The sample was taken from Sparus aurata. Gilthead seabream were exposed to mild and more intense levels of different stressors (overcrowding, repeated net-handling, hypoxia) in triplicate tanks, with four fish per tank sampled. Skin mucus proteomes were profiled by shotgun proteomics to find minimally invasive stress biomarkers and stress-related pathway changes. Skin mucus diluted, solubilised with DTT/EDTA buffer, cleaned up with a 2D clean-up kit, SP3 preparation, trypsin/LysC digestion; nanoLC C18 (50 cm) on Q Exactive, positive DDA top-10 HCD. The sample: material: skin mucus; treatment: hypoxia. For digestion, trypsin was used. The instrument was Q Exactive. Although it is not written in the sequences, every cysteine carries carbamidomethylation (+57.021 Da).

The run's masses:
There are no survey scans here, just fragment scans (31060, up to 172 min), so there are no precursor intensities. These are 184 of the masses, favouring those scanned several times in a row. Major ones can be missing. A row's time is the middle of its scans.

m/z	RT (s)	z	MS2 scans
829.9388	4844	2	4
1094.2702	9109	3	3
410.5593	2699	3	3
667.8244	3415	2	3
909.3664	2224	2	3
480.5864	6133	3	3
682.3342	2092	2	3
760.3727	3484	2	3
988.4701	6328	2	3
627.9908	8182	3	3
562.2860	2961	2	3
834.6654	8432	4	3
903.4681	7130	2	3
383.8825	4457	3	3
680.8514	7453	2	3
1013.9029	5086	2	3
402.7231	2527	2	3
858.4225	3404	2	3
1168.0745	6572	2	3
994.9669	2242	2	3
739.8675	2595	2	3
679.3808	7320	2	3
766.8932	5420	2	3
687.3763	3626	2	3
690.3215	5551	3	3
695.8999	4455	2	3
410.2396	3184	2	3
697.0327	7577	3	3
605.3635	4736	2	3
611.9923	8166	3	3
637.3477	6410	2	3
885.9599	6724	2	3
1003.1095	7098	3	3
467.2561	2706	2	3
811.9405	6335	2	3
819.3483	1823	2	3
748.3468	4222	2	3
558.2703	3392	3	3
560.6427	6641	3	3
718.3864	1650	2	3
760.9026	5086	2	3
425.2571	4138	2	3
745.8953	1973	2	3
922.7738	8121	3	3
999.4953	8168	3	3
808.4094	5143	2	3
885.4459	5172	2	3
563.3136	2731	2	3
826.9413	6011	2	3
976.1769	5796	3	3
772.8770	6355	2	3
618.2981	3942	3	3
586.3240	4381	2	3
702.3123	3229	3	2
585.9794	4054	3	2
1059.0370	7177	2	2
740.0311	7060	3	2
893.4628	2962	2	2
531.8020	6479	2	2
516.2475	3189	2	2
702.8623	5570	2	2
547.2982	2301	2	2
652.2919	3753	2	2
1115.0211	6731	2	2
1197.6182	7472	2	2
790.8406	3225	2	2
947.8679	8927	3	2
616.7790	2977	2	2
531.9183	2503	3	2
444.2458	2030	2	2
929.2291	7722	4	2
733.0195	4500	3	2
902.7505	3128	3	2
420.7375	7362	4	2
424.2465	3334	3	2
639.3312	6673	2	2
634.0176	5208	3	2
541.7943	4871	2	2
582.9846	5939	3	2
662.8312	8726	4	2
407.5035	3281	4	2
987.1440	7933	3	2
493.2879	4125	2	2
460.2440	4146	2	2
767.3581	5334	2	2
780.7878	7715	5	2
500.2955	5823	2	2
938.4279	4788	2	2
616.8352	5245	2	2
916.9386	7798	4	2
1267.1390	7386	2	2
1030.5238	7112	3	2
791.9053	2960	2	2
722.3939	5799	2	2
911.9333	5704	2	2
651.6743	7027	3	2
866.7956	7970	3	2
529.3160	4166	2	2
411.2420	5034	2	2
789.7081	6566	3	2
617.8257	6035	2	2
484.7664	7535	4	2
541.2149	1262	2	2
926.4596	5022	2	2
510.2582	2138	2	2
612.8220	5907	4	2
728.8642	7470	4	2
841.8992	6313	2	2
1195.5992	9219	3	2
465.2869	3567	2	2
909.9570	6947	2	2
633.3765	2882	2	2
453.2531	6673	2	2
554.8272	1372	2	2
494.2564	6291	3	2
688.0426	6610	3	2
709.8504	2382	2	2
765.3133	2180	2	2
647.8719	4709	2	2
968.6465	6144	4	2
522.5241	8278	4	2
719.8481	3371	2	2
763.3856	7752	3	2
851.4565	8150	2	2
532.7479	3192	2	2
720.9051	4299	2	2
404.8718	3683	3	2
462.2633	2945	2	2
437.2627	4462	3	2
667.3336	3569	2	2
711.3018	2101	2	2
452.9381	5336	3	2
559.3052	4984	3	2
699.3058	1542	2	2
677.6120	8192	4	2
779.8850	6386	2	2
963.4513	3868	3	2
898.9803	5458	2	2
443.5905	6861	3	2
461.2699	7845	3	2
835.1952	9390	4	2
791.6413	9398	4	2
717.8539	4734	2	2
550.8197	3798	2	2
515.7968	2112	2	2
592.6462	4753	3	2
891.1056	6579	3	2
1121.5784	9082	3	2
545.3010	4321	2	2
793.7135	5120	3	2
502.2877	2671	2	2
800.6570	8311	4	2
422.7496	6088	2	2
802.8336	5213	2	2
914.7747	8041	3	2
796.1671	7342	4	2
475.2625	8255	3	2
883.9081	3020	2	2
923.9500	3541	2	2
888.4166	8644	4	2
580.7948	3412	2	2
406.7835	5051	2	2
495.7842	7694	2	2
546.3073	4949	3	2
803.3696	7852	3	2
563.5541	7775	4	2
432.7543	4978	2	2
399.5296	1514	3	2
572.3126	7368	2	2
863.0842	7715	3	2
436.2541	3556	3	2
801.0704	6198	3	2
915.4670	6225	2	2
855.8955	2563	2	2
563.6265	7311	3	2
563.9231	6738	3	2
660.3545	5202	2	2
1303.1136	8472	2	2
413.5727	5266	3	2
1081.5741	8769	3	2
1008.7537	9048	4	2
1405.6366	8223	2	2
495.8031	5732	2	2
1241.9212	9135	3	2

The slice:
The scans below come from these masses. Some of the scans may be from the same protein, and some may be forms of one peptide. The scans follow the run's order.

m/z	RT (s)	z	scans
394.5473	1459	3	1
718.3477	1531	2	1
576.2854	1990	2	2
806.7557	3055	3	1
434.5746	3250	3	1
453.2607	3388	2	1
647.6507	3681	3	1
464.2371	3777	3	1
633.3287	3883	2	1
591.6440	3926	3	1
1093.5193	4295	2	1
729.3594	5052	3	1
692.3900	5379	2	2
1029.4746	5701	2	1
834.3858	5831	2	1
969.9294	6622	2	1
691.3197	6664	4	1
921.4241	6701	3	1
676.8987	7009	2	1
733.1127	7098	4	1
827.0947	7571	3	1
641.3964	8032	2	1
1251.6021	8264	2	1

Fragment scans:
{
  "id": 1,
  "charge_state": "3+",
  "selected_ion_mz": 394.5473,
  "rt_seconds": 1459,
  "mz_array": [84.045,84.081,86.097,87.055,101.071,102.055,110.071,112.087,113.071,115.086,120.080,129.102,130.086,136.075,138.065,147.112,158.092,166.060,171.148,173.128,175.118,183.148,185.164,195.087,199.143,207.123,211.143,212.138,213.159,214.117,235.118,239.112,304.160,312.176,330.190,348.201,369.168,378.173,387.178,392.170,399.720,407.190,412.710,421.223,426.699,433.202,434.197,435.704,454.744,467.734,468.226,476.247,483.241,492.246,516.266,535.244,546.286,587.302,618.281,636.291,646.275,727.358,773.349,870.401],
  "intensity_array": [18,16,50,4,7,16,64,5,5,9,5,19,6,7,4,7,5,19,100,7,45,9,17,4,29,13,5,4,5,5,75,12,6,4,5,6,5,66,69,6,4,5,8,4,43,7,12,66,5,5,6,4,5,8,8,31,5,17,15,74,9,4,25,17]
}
Matches:
- VVLPHTTGSDR [very high]
Identified fragments: 86.097 immonium L/I; 110.071 immonium H; 112.087 immonium R-NH3; 158.092 y1-NH3; 171.148 a2; 175.118 y1; 183.148 int. LP-CO; 185.164 int. VL-CO; 199.143 b2; 207.123 int. PH-CO; 211.143 int. LP; 213.159 int. VL; 235.118 int. PH; 239.112 int. HT; 348.201 int. LPH; 378.173 y7-H2O++; 387.178 y7++; 426.699 y8-H2O++; 434.197 y4; 435.704 y8++; 483.241 y9-H2O++; 492.246 y9++; 535.244 y5; 618.281 y6-H2O; 636.291 y6; 773.349 y7; 870.401 y8

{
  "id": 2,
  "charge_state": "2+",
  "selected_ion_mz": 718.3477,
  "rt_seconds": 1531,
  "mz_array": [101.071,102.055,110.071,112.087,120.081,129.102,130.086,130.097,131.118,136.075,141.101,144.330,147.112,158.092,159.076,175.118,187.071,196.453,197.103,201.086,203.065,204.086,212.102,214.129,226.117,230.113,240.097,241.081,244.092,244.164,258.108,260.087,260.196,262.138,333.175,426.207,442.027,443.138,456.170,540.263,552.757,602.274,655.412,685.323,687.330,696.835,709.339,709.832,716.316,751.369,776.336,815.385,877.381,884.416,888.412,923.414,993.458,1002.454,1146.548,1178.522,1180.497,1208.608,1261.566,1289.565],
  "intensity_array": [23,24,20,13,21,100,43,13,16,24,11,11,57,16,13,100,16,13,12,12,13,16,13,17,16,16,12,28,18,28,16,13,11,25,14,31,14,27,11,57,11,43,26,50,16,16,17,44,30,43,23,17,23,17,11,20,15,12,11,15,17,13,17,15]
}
Matches:
- GRPDGLYENTADK [very high]
Identified fragments: 102.055 immonium E; 112.087 immonium R-NH3; 129.102 y1-H2O; 130.086 y1-NH3; 136.075 immonium Y; 147.112 y1; 197.103 b2-NH3; 214.129 b2; 262.138 y2; 333.175 y3; 426.207 b4; 709.339 precursor-H2O++; 709.832 precursor-NH3++; 888.412 b8; 1002.454 b9; 1261.566 a12; 1289.565 b12

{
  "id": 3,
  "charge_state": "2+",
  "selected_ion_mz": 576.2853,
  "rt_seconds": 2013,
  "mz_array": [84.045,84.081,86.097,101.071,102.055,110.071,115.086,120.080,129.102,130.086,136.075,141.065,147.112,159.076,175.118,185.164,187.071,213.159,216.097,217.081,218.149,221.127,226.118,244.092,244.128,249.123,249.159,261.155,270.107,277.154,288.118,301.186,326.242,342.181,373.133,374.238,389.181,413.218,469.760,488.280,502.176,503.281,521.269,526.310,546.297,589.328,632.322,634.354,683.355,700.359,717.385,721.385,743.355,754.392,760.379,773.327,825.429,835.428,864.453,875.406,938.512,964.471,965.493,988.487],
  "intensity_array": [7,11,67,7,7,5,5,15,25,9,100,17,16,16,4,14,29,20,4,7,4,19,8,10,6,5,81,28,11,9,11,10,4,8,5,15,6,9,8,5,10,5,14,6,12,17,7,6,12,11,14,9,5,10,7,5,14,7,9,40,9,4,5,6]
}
Matches:
- ADTFQTNINK [high]
Identified fragments: 84.045 immonium Q-NH3; 84.081 immonium K-NH3; 86.097 immonium L/I; 101.071 immonium Q; 120.080 immonium F; 129.102 y1-H2O; 130.086 y1-NH3; 147.112 y1; 159.076 a2; 187.071 b2; 244.128 y2-NH3; 261.155 y2; 270.107 b3-H2O; 288.118 b3; 374.238 y3; 488.280 y4; 589.328 y5; 700.359 y6-NH3; 717.385 y6; 864.453 y7; 965.493 y8

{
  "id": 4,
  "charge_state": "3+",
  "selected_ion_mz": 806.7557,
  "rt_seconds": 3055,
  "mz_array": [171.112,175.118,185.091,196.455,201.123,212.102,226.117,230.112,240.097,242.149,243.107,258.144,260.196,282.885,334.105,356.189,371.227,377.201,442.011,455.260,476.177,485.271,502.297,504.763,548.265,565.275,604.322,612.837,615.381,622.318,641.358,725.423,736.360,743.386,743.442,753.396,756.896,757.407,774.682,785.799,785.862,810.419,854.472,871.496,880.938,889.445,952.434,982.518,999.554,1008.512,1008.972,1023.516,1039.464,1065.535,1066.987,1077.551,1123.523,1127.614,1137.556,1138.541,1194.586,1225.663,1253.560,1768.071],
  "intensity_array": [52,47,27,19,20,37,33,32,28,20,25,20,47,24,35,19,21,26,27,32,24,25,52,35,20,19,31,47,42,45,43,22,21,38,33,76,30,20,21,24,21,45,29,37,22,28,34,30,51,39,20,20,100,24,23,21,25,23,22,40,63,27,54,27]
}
Matches:
- SVKPAGTPGGGGGGGGPQQQQLNQIK [high]
Identified fragments: 212.102 int. PGG; 226.117 int. PAG; 230.112 int. AGT; 242.149 b5++; 260.196 y2; 356.189 int. QLN; 371.227 y3-NH3; 485.271 y4-NH3; 502.297 y4; 604.322 y10-NH3++; 612.837 y10++; 615.381 y5; 641.358 b7; 743.442 y6; 854.472 y7-NH3; 871.496 y7; 880.938 y19-NH3++; 889.445 y19++; 982.518 y8-NH3; 999.554 y8; 1023.516 b13; 1127.614 y9; 1137.556 b15; 1194.586 b16

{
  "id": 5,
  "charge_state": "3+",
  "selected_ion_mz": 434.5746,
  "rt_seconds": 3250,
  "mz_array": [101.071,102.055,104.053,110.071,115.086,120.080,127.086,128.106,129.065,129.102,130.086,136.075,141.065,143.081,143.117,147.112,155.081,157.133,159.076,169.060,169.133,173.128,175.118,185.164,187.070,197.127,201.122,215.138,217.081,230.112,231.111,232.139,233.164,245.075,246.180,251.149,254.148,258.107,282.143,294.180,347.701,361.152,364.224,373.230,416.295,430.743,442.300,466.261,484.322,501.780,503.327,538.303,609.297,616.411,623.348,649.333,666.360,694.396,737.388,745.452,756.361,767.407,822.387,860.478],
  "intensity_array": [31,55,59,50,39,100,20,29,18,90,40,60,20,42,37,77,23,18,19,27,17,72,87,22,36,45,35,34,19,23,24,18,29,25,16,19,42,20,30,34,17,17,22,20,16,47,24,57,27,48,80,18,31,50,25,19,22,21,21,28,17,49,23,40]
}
Matches:
- EGIAADELSLKR [very high]
Identified fragments: 102.055 a1; 159.076 a2; 169.060 b2-H2O; 175.118 y1; 187.070 b2; 258.107 int. AAD; 282.143 b3-H2O; 364.224 y6-H2O++; 373.230 y6++; 416.295 y3; 430.743 y7++; 442.300 int. LSLK; 466.261 y8++; 501.780 y9++; 503.327 y4; 616.411 y5; 745.452 y6; 860.478 y7

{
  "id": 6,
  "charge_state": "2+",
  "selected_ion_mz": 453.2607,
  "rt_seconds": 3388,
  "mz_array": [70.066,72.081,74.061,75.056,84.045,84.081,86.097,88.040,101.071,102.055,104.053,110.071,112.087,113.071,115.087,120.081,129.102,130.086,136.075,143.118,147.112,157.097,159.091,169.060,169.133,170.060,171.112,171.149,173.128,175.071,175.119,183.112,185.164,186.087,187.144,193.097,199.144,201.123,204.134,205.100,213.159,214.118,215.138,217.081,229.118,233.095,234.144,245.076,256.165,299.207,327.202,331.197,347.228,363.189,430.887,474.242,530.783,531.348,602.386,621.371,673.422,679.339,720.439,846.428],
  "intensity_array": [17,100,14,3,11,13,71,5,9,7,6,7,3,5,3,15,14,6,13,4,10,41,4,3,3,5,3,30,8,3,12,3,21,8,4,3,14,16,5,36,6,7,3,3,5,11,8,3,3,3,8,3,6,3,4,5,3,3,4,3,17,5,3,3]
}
Matches:
- TMAAALLSK [very high]
Identified fragments: 74.061 a1; 84.081 immonium K-NH3; 86.097 immonium L/I; 104.053 immonium M; 129.102 y1-H2O; 130.086 y1-NH3; 147.112 y1; 205.100 a2; 214.118 int. AAA; 233.095 b2; 234.144 y2; 256.165 int. AAL; 327.202 int. AAAL; 347.228 y3; 531.348 y5; 602.386 y6; 673.422 y7

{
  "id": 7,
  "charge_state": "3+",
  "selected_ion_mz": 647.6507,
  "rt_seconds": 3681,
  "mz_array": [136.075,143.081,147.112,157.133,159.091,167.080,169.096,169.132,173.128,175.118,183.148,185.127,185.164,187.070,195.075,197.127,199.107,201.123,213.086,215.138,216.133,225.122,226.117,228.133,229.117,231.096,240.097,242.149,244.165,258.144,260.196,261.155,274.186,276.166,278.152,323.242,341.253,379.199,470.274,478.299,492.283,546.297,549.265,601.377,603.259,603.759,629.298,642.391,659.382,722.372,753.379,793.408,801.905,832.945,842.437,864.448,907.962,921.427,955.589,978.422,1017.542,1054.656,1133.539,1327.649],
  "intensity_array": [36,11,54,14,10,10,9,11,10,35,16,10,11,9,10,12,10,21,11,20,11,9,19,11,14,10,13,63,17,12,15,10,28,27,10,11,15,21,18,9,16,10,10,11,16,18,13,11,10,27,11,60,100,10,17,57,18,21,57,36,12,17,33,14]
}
Matches:
- SKADFGSNGNVAATEITMK [very high]
Identified fragments: 147.112 y1; 199.107 b2-NH3; 216.133 b2; 242.149 int. VAA; 278.152 y2; 379.199 y3; 492.283 y4; 549.265 b5; 722.372 y6; 793.408 y7; 864.448 y8; 978.422 b10

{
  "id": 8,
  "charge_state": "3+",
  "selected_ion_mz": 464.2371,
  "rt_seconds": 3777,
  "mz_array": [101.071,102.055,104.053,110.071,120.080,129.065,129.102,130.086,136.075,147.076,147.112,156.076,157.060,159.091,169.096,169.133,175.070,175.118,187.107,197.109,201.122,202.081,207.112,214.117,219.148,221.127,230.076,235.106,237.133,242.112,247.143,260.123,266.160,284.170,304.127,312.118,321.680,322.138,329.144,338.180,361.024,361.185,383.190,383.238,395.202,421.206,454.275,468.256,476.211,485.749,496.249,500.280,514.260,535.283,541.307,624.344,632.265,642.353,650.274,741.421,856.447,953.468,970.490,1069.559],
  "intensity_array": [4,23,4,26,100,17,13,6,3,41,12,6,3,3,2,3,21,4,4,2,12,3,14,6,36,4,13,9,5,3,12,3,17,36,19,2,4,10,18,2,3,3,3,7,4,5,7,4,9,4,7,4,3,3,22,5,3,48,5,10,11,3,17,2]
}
Matches:
- SSFVNDVTSAVHK [very high]
Identified fragments: 110.071 immonium H; 120.080 immonium F; 129.102 y1-H2O; 130.086 y1-NH3; 147.076 a2; 147.112 y1; 157.060 b2-H2O; 175.070 b2; 201.122 int. VT; 202.081 int. ND-CO; 207.112 int. SF-CO; 214.117 int. VN; 219.148 int. FV-CO; 230.076 int. ND; 235.106 int. SF; 237.133 int. VH; 242.112 int. TSA-H2O; 247.143 int. FV; 260.123 int. TSA; 266.160 y2-H2O; 284.170 y2; 304.127 b3-H2O; 321.680 y6++; 322.138 b3; 329.144 int. VND; 361.185 int. FVN; 383.238 y3; 395.202 int. SAVH; 421.206 b4; 454.275 y4; 476.211 int. FVND; 485.749 y9++; 535.283 y10++; 541.307 y5; 624.344 y6-H2O; 632.265 b6-H2O; 642.353 y6; 650.274 b6; 741.421 y7; 856.447 y8; 953.468 y9-NH3; 970.490 y9; 1069.559 y10

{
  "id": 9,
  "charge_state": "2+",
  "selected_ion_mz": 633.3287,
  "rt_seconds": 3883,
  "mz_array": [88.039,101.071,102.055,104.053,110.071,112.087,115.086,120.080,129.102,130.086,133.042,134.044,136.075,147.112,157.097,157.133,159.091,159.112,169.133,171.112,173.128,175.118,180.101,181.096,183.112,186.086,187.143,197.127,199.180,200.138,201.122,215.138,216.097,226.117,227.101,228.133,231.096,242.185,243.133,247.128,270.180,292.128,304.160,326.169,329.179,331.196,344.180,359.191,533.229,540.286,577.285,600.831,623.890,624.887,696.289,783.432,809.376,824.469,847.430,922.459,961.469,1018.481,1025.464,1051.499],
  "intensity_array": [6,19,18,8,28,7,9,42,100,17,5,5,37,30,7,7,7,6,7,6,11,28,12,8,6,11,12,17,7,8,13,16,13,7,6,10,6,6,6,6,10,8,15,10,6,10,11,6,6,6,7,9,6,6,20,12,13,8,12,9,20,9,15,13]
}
Matches:
- ITELLYNDER [high]
Identified fragments: 88.039 immonium D; 102.055 immonium E; 112.087 immonium R-NH3; 136.075 immonium Y; 175.118 y1; 187.143 a2; 197.127 b2-H2O; 215.138 b2; 304.160 y2; 326.169 b3-H2O; 344.180 b3; 533.229 y4; 696.289 y5; 809.376 y6; 922.459 y7; 1051.499 y8

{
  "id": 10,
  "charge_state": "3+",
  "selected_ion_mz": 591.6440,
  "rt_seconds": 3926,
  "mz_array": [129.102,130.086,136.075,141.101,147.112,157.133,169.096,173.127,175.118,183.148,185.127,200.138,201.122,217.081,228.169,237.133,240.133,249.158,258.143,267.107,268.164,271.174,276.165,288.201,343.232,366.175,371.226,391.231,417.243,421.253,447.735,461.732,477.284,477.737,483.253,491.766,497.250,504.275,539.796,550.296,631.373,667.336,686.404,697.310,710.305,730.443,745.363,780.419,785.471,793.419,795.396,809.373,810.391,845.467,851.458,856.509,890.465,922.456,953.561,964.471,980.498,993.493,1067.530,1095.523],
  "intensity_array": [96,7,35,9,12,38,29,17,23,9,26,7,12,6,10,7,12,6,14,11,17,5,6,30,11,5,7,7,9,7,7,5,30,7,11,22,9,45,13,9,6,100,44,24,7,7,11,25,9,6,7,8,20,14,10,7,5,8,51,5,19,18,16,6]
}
Matches:
- ALVHEKDEAIYSEIR [very high]
Identified fragments: 136.075 immonium Y; 157.133 a2; 175.118 y1; 185.127 b2; 217.081 int. SE; 237.133 int. VH; 240.133 int. EK-H2O; 258.143 int. EK; 267.107 int. HE; 271.174 y2-NH3; 288.201 y2; 366.175 int. VHE; 417.243 y3; 421.253 b4; 461.732 b8++; 497.250 b9++; 504.275 y4; 550.296 b5; 667.336 y5; 745.363 y12++; 780.419 y6; 793.419 b7; 851.458 y7; 922.456 b8; 980.498 y8; 993.493 b9; 1095.523 y9

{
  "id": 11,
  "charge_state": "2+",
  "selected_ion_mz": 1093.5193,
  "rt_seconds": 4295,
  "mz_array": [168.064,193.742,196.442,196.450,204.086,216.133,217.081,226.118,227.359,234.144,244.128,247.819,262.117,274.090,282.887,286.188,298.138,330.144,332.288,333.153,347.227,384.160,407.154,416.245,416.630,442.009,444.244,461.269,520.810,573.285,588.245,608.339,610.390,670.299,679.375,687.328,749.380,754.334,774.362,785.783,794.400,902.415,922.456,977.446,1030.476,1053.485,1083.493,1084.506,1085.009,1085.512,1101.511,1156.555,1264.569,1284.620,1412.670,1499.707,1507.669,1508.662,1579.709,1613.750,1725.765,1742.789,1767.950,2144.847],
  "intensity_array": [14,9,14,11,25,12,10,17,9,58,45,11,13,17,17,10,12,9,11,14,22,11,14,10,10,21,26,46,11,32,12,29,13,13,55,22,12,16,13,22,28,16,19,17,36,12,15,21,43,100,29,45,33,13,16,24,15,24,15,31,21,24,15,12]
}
Matches:
- KDTVENSQQAYQDAFNISK [very high]
Identified fragments: 216.133 a2; 217.081 int. DT; 226.118 b2-H2O; 234.144 y2; 244.128 b2; 262.117 int. FN; 333.153 int. AFN; 347.227 y3; 407.154 int. YQD; 416.245 a4; 444.244 b4; 461.269 y4; 573.285 b5; 608.339 y5; 670.299 b6-NH3; 679.375 y6; 687.328 b6; 754.334 b13++; 774.362 b7; 794.400 y7; 902.415 b8; 922.456 y8; 1030.476 b9; 1083.493 b10-H2O; 1084.506 precursor-H2O++; 1085.009 precursor-NH3++; 1085.512 y9; 1101.511 b10; 1156.555 y10; 1264.569 b11; 1284.620 y11; 1412.670 y12; 1499.707 y13; 1507.669 b13; 1508.662 b13 isotope; 1613.750 y14; 1725.765 b15; 1742.789 y15

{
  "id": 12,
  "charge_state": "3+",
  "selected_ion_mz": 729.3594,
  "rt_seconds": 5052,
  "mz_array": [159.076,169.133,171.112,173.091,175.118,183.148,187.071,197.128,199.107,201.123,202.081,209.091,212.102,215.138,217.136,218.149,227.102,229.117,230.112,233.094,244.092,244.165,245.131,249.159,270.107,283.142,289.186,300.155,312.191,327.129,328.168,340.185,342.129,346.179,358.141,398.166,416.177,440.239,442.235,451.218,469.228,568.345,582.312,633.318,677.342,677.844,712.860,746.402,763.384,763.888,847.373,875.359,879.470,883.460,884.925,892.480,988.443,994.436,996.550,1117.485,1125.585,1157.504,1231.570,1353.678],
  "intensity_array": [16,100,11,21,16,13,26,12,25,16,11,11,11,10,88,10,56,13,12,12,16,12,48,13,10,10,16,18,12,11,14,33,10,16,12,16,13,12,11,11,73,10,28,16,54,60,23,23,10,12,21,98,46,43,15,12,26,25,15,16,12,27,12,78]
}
Matches: unassigned

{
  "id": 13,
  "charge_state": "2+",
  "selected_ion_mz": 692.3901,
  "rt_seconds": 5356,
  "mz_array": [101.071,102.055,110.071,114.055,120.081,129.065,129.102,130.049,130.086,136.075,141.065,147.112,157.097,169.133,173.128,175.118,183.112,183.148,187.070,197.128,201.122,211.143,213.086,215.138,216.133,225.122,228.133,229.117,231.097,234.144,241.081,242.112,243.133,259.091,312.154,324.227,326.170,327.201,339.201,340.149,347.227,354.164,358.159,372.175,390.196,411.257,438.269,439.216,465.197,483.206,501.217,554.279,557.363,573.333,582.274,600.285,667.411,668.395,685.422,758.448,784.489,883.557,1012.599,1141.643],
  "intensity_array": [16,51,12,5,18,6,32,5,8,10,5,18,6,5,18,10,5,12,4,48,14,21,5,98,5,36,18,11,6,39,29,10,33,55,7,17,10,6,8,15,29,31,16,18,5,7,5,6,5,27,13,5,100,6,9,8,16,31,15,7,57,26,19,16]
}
Matches:
- ELEEVVQPIISK [very high]
Identified fragments: 101.071 immonium Q; 102.055 a1; 129.102 y1-H2O; 130.086 y1-NH3; 147.112 y1; 173.128 int. IS-CO; 183.112 int. IS-H2O; 183.148 int. PI-CO; 201.122 int. IS; 211.143 int. PI; 215.138 a2; 216.133 y2-H2O; 225.122 b2-H2O; 228.133 int. VQ; 229.117 int. EV; 231.097 int. EE-CO; 234.144 y2; 241.081 int. EE-H2O; 243.133 b2; 259.091 int. EE; 324.227 int. PII; 327.201 int. VVQ; 339.201 int. QPI; 340.149 int. EEV-H2O; 347.227 y3; 354.164 b3-H2O; 358.159 int. EEV; 372.175 b3; 411.257 int. PIIS; 438.269 int. VQPI; 483.206 b4-H2O; 501.217 b4; 557.363 y5; 582.274 b5-H2O; 600.285 b5; 667.411 y6-H2O; 668.395 y6-NH3; 685.422 y6; 784.489 y7; 883.557 y8; 1012.599 y9; 1141.643 y10

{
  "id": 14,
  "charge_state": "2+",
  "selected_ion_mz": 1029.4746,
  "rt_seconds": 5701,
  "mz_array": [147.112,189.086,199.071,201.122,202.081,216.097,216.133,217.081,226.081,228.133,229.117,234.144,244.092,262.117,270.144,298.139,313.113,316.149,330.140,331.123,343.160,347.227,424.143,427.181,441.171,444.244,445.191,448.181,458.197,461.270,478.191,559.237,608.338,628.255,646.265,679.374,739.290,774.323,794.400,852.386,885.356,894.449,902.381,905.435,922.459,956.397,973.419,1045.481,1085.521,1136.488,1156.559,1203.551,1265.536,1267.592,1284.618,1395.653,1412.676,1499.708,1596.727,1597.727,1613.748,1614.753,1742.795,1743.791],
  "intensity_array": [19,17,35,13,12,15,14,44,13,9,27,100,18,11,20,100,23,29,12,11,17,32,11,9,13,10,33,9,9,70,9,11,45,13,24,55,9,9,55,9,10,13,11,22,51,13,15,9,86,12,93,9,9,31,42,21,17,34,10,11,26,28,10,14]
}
Compared with scan 11, this peptide measures about 128.09 Da lighter. Recurring here: scan 11's y8, y9, y10, y11, y12, y13, y14 and y15. Shifted by that mass: that scan's b4 to 316.149 (b3 here), b5 to 445.191 (b4 here), b6 to 559.237 (b5 here), b7 to 646.265 (b6 here), b8 to 774.323 (b7 here).
Matches:
- DTVENSQQAYQDAFNISK [very high]
Identified fragments: 147.112 y1; 189.086 a2; 199.071 b2-H2O; 201.122 int. TV; 202.081 int. NS; 216.097 int. SQ; 216.133 y2-H2O; 217.081 b2; 226.081 int. EN-H2O; 228.133 int. NI; 229.117 int. VE; 234.144 y2; 244.092 int. EN; 262.117 int. FN; 298.139 b3-H2O; 313.113 int. ENS-H2O; 316.149 b3; 330.140 int. NSQ; 331.123 int. ENS; 343.160 int. VEN; 347.227 y3; 427.181 b4-H2O; 444.244 y4-NH3; 445.191 b4; 448.181 int. DAFN; 458.197 int. NSQQ; 461.270 y4; 478.191 int. AYQD; 559.237 b5; 608.338 y5; 628.255 b6-H2O; 646.265 b6; 679.374 y6; 774.323 b7; 794.400 y7; 885.356 b8-NH3; 902.381 b8; 905.435 y8-NH3; 922.459 y8; 956.397 b9-NH3; 973.419 b9; 1085.521 y9; 1136.488 b10; 1156.559 y10; 1267.592 y11-NH3; 1284.618 y11; 1395.653 y12-NH3; 1412.676 y12; 1499.708 y13; 1596.727 y14-NH3; 1597.727 y14-NH3 isotope; 1613.748 y14; 1614.753 y14 isotope; 1742.795 y15; 1743.791 y15 isotope

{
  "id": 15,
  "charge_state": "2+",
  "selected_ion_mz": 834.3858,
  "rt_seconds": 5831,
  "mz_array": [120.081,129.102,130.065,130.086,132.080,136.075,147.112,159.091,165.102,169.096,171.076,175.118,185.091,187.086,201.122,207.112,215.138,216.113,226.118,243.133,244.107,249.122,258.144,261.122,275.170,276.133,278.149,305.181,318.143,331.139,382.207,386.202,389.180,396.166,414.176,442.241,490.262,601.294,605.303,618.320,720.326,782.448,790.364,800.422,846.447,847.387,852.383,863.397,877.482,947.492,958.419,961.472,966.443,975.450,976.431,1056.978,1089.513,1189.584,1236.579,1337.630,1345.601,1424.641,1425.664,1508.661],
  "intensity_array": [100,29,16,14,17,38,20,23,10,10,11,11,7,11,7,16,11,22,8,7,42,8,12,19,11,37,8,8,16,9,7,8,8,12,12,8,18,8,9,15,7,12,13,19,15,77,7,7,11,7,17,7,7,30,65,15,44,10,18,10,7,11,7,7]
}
Matches:
- GWSTFLEGGDQSQQK [very high]
Identified fragments: 120.081 immonium F; 129.102 y1-H2O; 130.086 y1-NH3; 147.112 y1; 159.091 immonium W; 215.138 int. LE-CO; 216.113 a2; 243.133 int. LE; 244.107 b2; 249.122 int. TF; 258.144 y2-NH3; 275.170 y2; 331.139 b3; 386.202 y3-NH3; 414.176 b4-H2O; 490.262 y4; 601.294 y5-NH3; 618.320 y5; 790.364 y7; 847.387 y8; 958.419 y9-H2O; 976.431 y9; 1089.513 y10; 1236.579 y11; 1337.630 y12

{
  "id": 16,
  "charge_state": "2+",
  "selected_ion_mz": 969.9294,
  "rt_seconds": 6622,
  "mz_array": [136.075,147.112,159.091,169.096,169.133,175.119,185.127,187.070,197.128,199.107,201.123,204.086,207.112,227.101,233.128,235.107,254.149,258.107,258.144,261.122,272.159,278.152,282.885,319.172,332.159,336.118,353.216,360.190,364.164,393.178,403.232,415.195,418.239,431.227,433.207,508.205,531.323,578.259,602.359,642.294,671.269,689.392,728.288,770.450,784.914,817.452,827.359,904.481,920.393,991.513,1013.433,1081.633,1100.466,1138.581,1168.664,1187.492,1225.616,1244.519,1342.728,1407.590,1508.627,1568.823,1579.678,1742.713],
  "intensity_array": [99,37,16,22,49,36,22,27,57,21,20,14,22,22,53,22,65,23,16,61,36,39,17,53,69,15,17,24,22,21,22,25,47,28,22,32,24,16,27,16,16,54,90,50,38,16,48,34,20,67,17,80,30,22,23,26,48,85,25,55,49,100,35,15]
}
Matches:
- VPYATYGSSWVGYDDMK [very high]
Identified fragments: 136.075 immonium Y; 147.112 y1; 159.091 immonium W; 169.133 a2; 197.128 b2; 207.112 int. YA-CO; 235.107 int. YA; 261.122 y2-NH3; 278.152 y2; 332.159 int. PYA; 336.118 int. GYD; 360.190 b3; 393.178 y3; 403.232 a4; 431.227 b4; 433.207 int. PYAT; 508.205 y4; 671.269 y5; 728.288 y6; 827.359 y7; 920.393 y16++; 1013.433 y8; 1100.466 y9; 1187.492 y10; 1244.519 y11; 1407.590 y12; 1508.627 y13; 1579.678 y14; 1742.713 y15
Likely interfering peptide: ALSVPESSSPLTPLQSGLR (2+, m/z 970.03): 175.119 y1; 185.127 b2; 272.159 b3; 770.450 y7; 1081.633 y10; 1168.664 y11; 1342.728 y13; 1568.823 y15

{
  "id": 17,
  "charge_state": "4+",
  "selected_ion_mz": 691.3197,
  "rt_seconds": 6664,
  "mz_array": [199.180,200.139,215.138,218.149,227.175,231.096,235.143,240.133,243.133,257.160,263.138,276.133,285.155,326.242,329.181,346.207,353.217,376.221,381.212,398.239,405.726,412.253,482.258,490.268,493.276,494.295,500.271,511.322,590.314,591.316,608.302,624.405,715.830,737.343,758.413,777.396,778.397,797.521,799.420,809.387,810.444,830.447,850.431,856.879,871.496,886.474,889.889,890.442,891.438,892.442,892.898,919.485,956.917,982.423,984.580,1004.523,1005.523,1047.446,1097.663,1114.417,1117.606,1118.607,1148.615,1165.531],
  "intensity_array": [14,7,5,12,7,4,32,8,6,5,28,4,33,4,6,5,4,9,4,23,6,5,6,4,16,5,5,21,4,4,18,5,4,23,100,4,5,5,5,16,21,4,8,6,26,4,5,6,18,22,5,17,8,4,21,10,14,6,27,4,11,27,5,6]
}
Matches:
- AVEEKIEWMESHQDAELEDFQAK [high]
Identified fragments: 200.139 y2-H2O; 218.149 y2; 329.181 y3-NH3; 346.207 y3; 493.276 y4; 608.302 y5; 715.830 y12++; 737.343 y6; 799.420 b7; 850.431 y7; 856.879 b14++; 956.917 b16++; 982.423 y16++; 1165.531 y10

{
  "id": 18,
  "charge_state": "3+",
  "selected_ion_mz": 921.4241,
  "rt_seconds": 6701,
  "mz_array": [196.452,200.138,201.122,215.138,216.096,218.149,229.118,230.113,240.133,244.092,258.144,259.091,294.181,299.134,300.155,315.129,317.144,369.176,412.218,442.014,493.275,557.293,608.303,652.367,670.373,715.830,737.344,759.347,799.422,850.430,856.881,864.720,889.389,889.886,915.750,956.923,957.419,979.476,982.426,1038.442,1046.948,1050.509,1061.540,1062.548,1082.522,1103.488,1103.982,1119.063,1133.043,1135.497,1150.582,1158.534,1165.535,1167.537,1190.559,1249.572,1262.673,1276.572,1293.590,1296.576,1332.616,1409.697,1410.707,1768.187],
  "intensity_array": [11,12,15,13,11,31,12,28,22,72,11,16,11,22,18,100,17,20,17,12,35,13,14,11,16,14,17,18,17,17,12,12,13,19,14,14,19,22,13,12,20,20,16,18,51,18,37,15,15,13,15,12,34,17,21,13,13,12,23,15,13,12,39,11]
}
The same neutral mass as scan 17, at another charge. Shared peaks include that scan's y2, y4, y5, y6, y7, y10, y12++ and y16++.
Matches:
- AVEEKIEWMESHQDAELEDFQAK [very high]
Identified fragments: 200.138 y2-H2O; 201.122 y2-NH3; 216.096 int. QD-CO; 218.149 y2; 229.118 int. VE; 240.133 int. EK-H2O; 244.092 int. QD; 258.144 int. EK; 259.091 int. EE; 300.155 b3; 315.129 int. QDA; 369.176 y6++; 493.275 y4; 557.293 b5; 608.303 y5; 652.367 b6-H2O; 670.373 b6; 715.830 y12++; 737.344 y6; 759.347 y13++; 799.422 b7; 850.430 y7; 856.881 b14++; 864.720 y21+++; 889.389 y15++; 889.886 y15++ isotope; 915.750 precursor-NH3+++; 956.923 b16++; 957.419 b16++ isotope; 979.476 y8; 982.426 y16++; 1038.442 y17-NH3++; 1046.948 y17++; 1050.509 y9; 1103.488 y18++; 1103.982 y18++ isotope; 1135.497 b19++; 1158.534 y19-H2O++; 1165.535 y10; 1167.537 y19++; 1276.572 y11-NH3; 1293.590 y11; 1296.576 y21++; 1332.616 b11

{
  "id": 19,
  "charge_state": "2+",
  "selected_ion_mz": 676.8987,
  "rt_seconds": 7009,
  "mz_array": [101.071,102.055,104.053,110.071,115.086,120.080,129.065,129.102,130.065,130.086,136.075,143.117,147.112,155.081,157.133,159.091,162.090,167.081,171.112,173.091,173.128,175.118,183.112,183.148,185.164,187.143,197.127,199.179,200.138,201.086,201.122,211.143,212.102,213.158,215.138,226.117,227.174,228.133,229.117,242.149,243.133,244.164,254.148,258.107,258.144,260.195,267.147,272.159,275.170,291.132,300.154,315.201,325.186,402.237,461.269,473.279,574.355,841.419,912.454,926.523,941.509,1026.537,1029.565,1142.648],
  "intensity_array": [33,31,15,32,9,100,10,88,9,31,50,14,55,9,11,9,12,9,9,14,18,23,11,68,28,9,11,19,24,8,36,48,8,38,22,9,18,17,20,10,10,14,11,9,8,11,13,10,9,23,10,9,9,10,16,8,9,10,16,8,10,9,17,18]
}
Matches:
- PLLNNNLINSLK [very high]
Identified fragments: 129.102 y1-H2O; 130.086 y1-NH3; 147.112 y1; 183.148 a2; 211.143 b2; 260.195 y2; 461.269 y4; 574.355 y5; 1029.565 y9; 1142.648 y10

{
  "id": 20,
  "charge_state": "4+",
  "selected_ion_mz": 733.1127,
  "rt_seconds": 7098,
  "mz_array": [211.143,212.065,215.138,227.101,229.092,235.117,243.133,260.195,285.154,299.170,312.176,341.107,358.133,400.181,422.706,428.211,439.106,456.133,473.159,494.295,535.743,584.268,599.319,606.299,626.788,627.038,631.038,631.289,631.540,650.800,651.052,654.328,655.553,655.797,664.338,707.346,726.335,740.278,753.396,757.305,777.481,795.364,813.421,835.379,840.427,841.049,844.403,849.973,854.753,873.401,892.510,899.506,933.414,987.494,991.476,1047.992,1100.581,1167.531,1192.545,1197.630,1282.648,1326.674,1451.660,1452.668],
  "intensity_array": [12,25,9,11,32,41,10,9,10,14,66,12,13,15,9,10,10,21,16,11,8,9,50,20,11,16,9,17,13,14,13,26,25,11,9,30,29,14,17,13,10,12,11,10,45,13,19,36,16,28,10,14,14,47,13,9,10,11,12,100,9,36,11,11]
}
Matches:
- VVLPHTTGSDRISDPESFFHTTGCLR [high]
Identified fragments: 422.706 y7++; 606.299 y5; 707.346 y6; 726.335 y12++; 795.364 y21+++; 841.049 y22+++; 844.403 y7; 873.401 y23+++; 991.476 y8; 1192.545 y21++; 1451.660 y12; 1452.668 y12 isotope
Likely interfering peptide: NNEDVNAIEPLFSVNIDHR (3+, m/z 732.69): 229.092 b2; 312.176 y2; 358.133 b3; 473.159 b4; 654.328 y5; 753.396 y6; 757.305 b7; 840.427 y7; 987.494 y8; 1100.581 y9; 1197.630 y10; 1326.674 y11

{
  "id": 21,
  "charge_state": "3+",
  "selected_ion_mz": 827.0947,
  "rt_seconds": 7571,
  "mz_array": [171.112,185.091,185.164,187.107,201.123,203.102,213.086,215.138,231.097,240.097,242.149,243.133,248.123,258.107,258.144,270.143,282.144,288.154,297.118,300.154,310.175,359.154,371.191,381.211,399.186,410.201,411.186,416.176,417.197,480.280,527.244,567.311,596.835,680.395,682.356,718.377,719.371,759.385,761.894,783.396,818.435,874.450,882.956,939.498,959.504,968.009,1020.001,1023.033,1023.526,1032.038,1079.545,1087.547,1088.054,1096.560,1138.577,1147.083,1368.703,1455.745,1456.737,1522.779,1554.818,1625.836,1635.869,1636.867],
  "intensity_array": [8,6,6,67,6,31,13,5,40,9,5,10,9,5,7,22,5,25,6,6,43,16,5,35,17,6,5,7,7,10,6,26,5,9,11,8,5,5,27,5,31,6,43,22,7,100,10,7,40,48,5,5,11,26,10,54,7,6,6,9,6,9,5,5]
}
Matches:
- SVTEQGLELSNEERNLLSVAYK [very high]
Identified fragments: 171.112 int. GL; 187.107 b2; 201.123 int. VT; 203.102 int. TE-CO; 213.086 int. TE-H2O; 215.138 int. LE-CO; 231.097 int. TE; 240.097 int. EQ-H2O; 243.133 int. LE; 258.107 int. EQ; 258.144 int. SVA; 270.143 b3-H2O; 282.144 int. GLE-H2O; 288.154 b3; 300.154 int. GLE; 310.175 y2; 359.154 int. TEQ; 381.211 y3; 399.186 b4-H2O; 416.176 int. TEQG; 417.197 b4; 480.280 y4; 527.244 b5-H2O; 567.311 y5; 596.835 y10++; 680.395 y6; 718.377 y12++; 761.894 y13++; 818.435 y14++; 874.450 y15-NH3++; 882.956 y15++; 939.498 y16++; 959.504 y17-NH3++; 968.009 y17++; 1023.033 y18-H2O++; 1023.526 y18-NH3++; 1032.038 y18++; 1087.547 y19-H2O++; 1088.054 y19-NH3++; 1096.560 y19++; 1138.577 y20-NH3++; 1147.083 y20++; 1522.779 y13; 1635.869 y14; 1636.867 y14 isotope

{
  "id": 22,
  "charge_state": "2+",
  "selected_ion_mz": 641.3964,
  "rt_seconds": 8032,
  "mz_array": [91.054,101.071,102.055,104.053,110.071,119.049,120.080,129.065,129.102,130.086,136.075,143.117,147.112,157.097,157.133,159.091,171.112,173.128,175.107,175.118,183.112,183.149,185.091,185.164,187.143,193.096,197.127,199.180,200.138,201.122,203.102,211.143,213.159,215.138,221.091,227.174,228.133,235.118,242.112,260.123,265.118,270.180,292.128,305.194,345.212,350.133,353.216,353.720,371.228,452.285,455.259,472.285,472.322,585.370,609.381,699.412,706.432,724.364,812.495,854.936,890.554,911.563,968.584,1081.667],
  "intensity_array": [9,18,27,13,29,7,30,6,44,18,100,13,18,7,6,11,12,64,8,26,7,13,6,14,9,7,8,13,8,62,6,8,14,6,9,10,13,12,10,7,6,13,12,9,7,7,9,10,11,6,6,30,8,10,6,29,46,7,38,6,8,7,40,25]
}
Matches:
- TVLGVLNLPLSR [very high]
Identified fragments: 173.128 a2; 175.118 y1; 183.112 b2-H2O; 201.122 b2; 270.180 int. VLG; 353.216 b4-H2O; 371.228 b4; 452.285 b5-H2O; 455.259 y4-NH3; 472.285 y4; 585.370 y5; 699.412 y6; 812.495 y7; 911.563 y8; 968.584 y9; 1081.667 y10

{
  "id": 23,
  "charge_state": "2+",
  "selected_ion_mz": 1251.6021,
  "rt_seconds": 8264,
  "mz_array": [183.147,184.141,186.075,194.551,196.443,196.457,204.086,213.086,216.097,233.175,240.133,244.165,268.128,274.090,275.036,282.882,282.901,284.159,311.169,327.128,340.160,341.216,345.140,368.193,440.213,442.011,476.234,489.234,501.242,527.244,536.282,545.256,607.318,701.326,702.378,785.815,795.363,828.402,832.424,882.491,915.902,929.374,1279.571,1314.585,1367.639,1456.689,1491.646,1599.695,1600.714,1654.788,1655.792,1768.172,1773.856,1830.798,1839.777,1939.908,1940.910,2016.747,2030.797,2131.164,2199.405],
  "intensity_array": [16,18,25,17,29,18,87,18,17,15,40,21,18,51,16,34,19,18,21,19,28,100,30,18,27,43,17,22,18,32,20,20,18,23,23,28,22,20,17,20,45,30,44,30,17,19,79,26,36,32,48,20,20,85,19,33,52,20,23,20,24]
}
Matches:
- SSSTLSPTSPIYDYDSVFVDPPK [high]
Identified fragments: 244.165 y2; 341.216 y3; 345.140 b4-H2O; 476.234 b5; 545.256 b6-H2O; 702.378 y6; 1654.788 y14; 1655.792 y14 isotope; 1939.908 y17; 1940.910 y17 isotope

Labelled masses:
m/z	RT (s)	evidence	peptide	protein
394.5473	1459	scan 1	VVLPHTTGSDR	PKP1
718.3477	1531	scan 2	GRPDGLYENTADK	chitinase (A0A671V8G3)
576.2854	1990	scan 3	ADTFQTNINK	PSME2
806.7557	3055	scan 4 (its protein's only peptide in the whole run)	SVKPAGTPGGGGGGGGPQQQQLNQIK	DDX6 (rests on one peptide)
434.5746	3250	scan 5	EGIAADELSLKR	LRPPRC
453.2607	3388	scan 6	TMAAALLSK	SHMT2
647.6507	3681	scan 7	SKADFGSNGNVAATEITMK	PKP1
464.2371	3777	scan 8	SSFVNDVTSAVHK	PKP1
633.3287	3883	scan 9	ITELLYNDER	LRPPRC
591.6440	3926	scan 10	ALVHEKDEAIYSEIR	PSME2
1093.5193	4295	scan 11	KDTVENSQQAYQDAFNISK	YWHAB
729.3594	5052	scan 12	no label	-
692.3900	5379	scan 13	ELEEVVQPIISK	HSPA5
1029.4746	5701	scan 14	DTVENSQQAYQDAFNISK	YWHAB
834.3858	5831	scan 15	GWSTFLEGGDQSQQK	TCERG1
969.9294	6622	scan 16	VPYATYGSSWVGYDDMK	chitinase (A0A671V8G3)
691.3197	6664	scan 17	AVEEKIEWMESHQDAELEDFQAK	HSPA5
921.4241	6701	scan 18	AVEEKIEWMESHQDAELEDFQAK	HSPA5
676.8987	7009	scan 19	PLLNNNLINSLK	PKP1
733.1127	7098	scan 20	VVLPHTTGSDRISDPESFFHTTGCLR	PKP1
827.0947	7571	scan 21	SVTEQGLELSNEERNLLSVAYK	YWHAB
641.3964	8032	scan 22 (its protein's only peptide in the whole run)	TVLGVLNLPLSR	esyt3 (rests on one peptide)
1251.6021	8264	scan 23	SSSTLSPTSPIYDYDSVFVDPPK	PKP1

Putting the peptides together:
- Scans 1, 7, 8, 19, 20 and 23: 6 peptides of Plakophilin 1b (PKP1, A0A671YUV4). These scans cover residues 51-73, 259-277, 408-433, 685-696 and 736-748 of its 754 residues.
- Scans 2 and 16: 2 peptides of chitinase (LOC115583589, A0A671V8G3). These scans cover residues 321-337 and 409-421 of its 453 residues.
- Scans 3 and 10: 2 peptides of Proteasome activator subunit 2 (PSME2, A0A671YD76). These scans cover residues 118-127 and 150-164 of its 200 residues.
- Scans 5 and 9: 2 peptides of Leucine rich pentatricopeptide repeat containing (LRPPRC, A0A671YBL8). These scans cover residues 585-594 and 1387-1398 of its 1439 residues.
- Scans 11, 14 and 21: 3 peptides of Tyrosine 3-monooxygenase/tryptophan 5-monooxygenase activation protein beta (YWHAB, A0A671UQC4). These scans cover residues 28-49 and 139-157 of its 244 residues.
- Scans 13, 17 and 18: 2 peptides of Endoplasmic reticulum chaperone BIP (HSPA5, A0A671V0X6). These scans cover residues 603-625 and 628-639 of its 662 residues.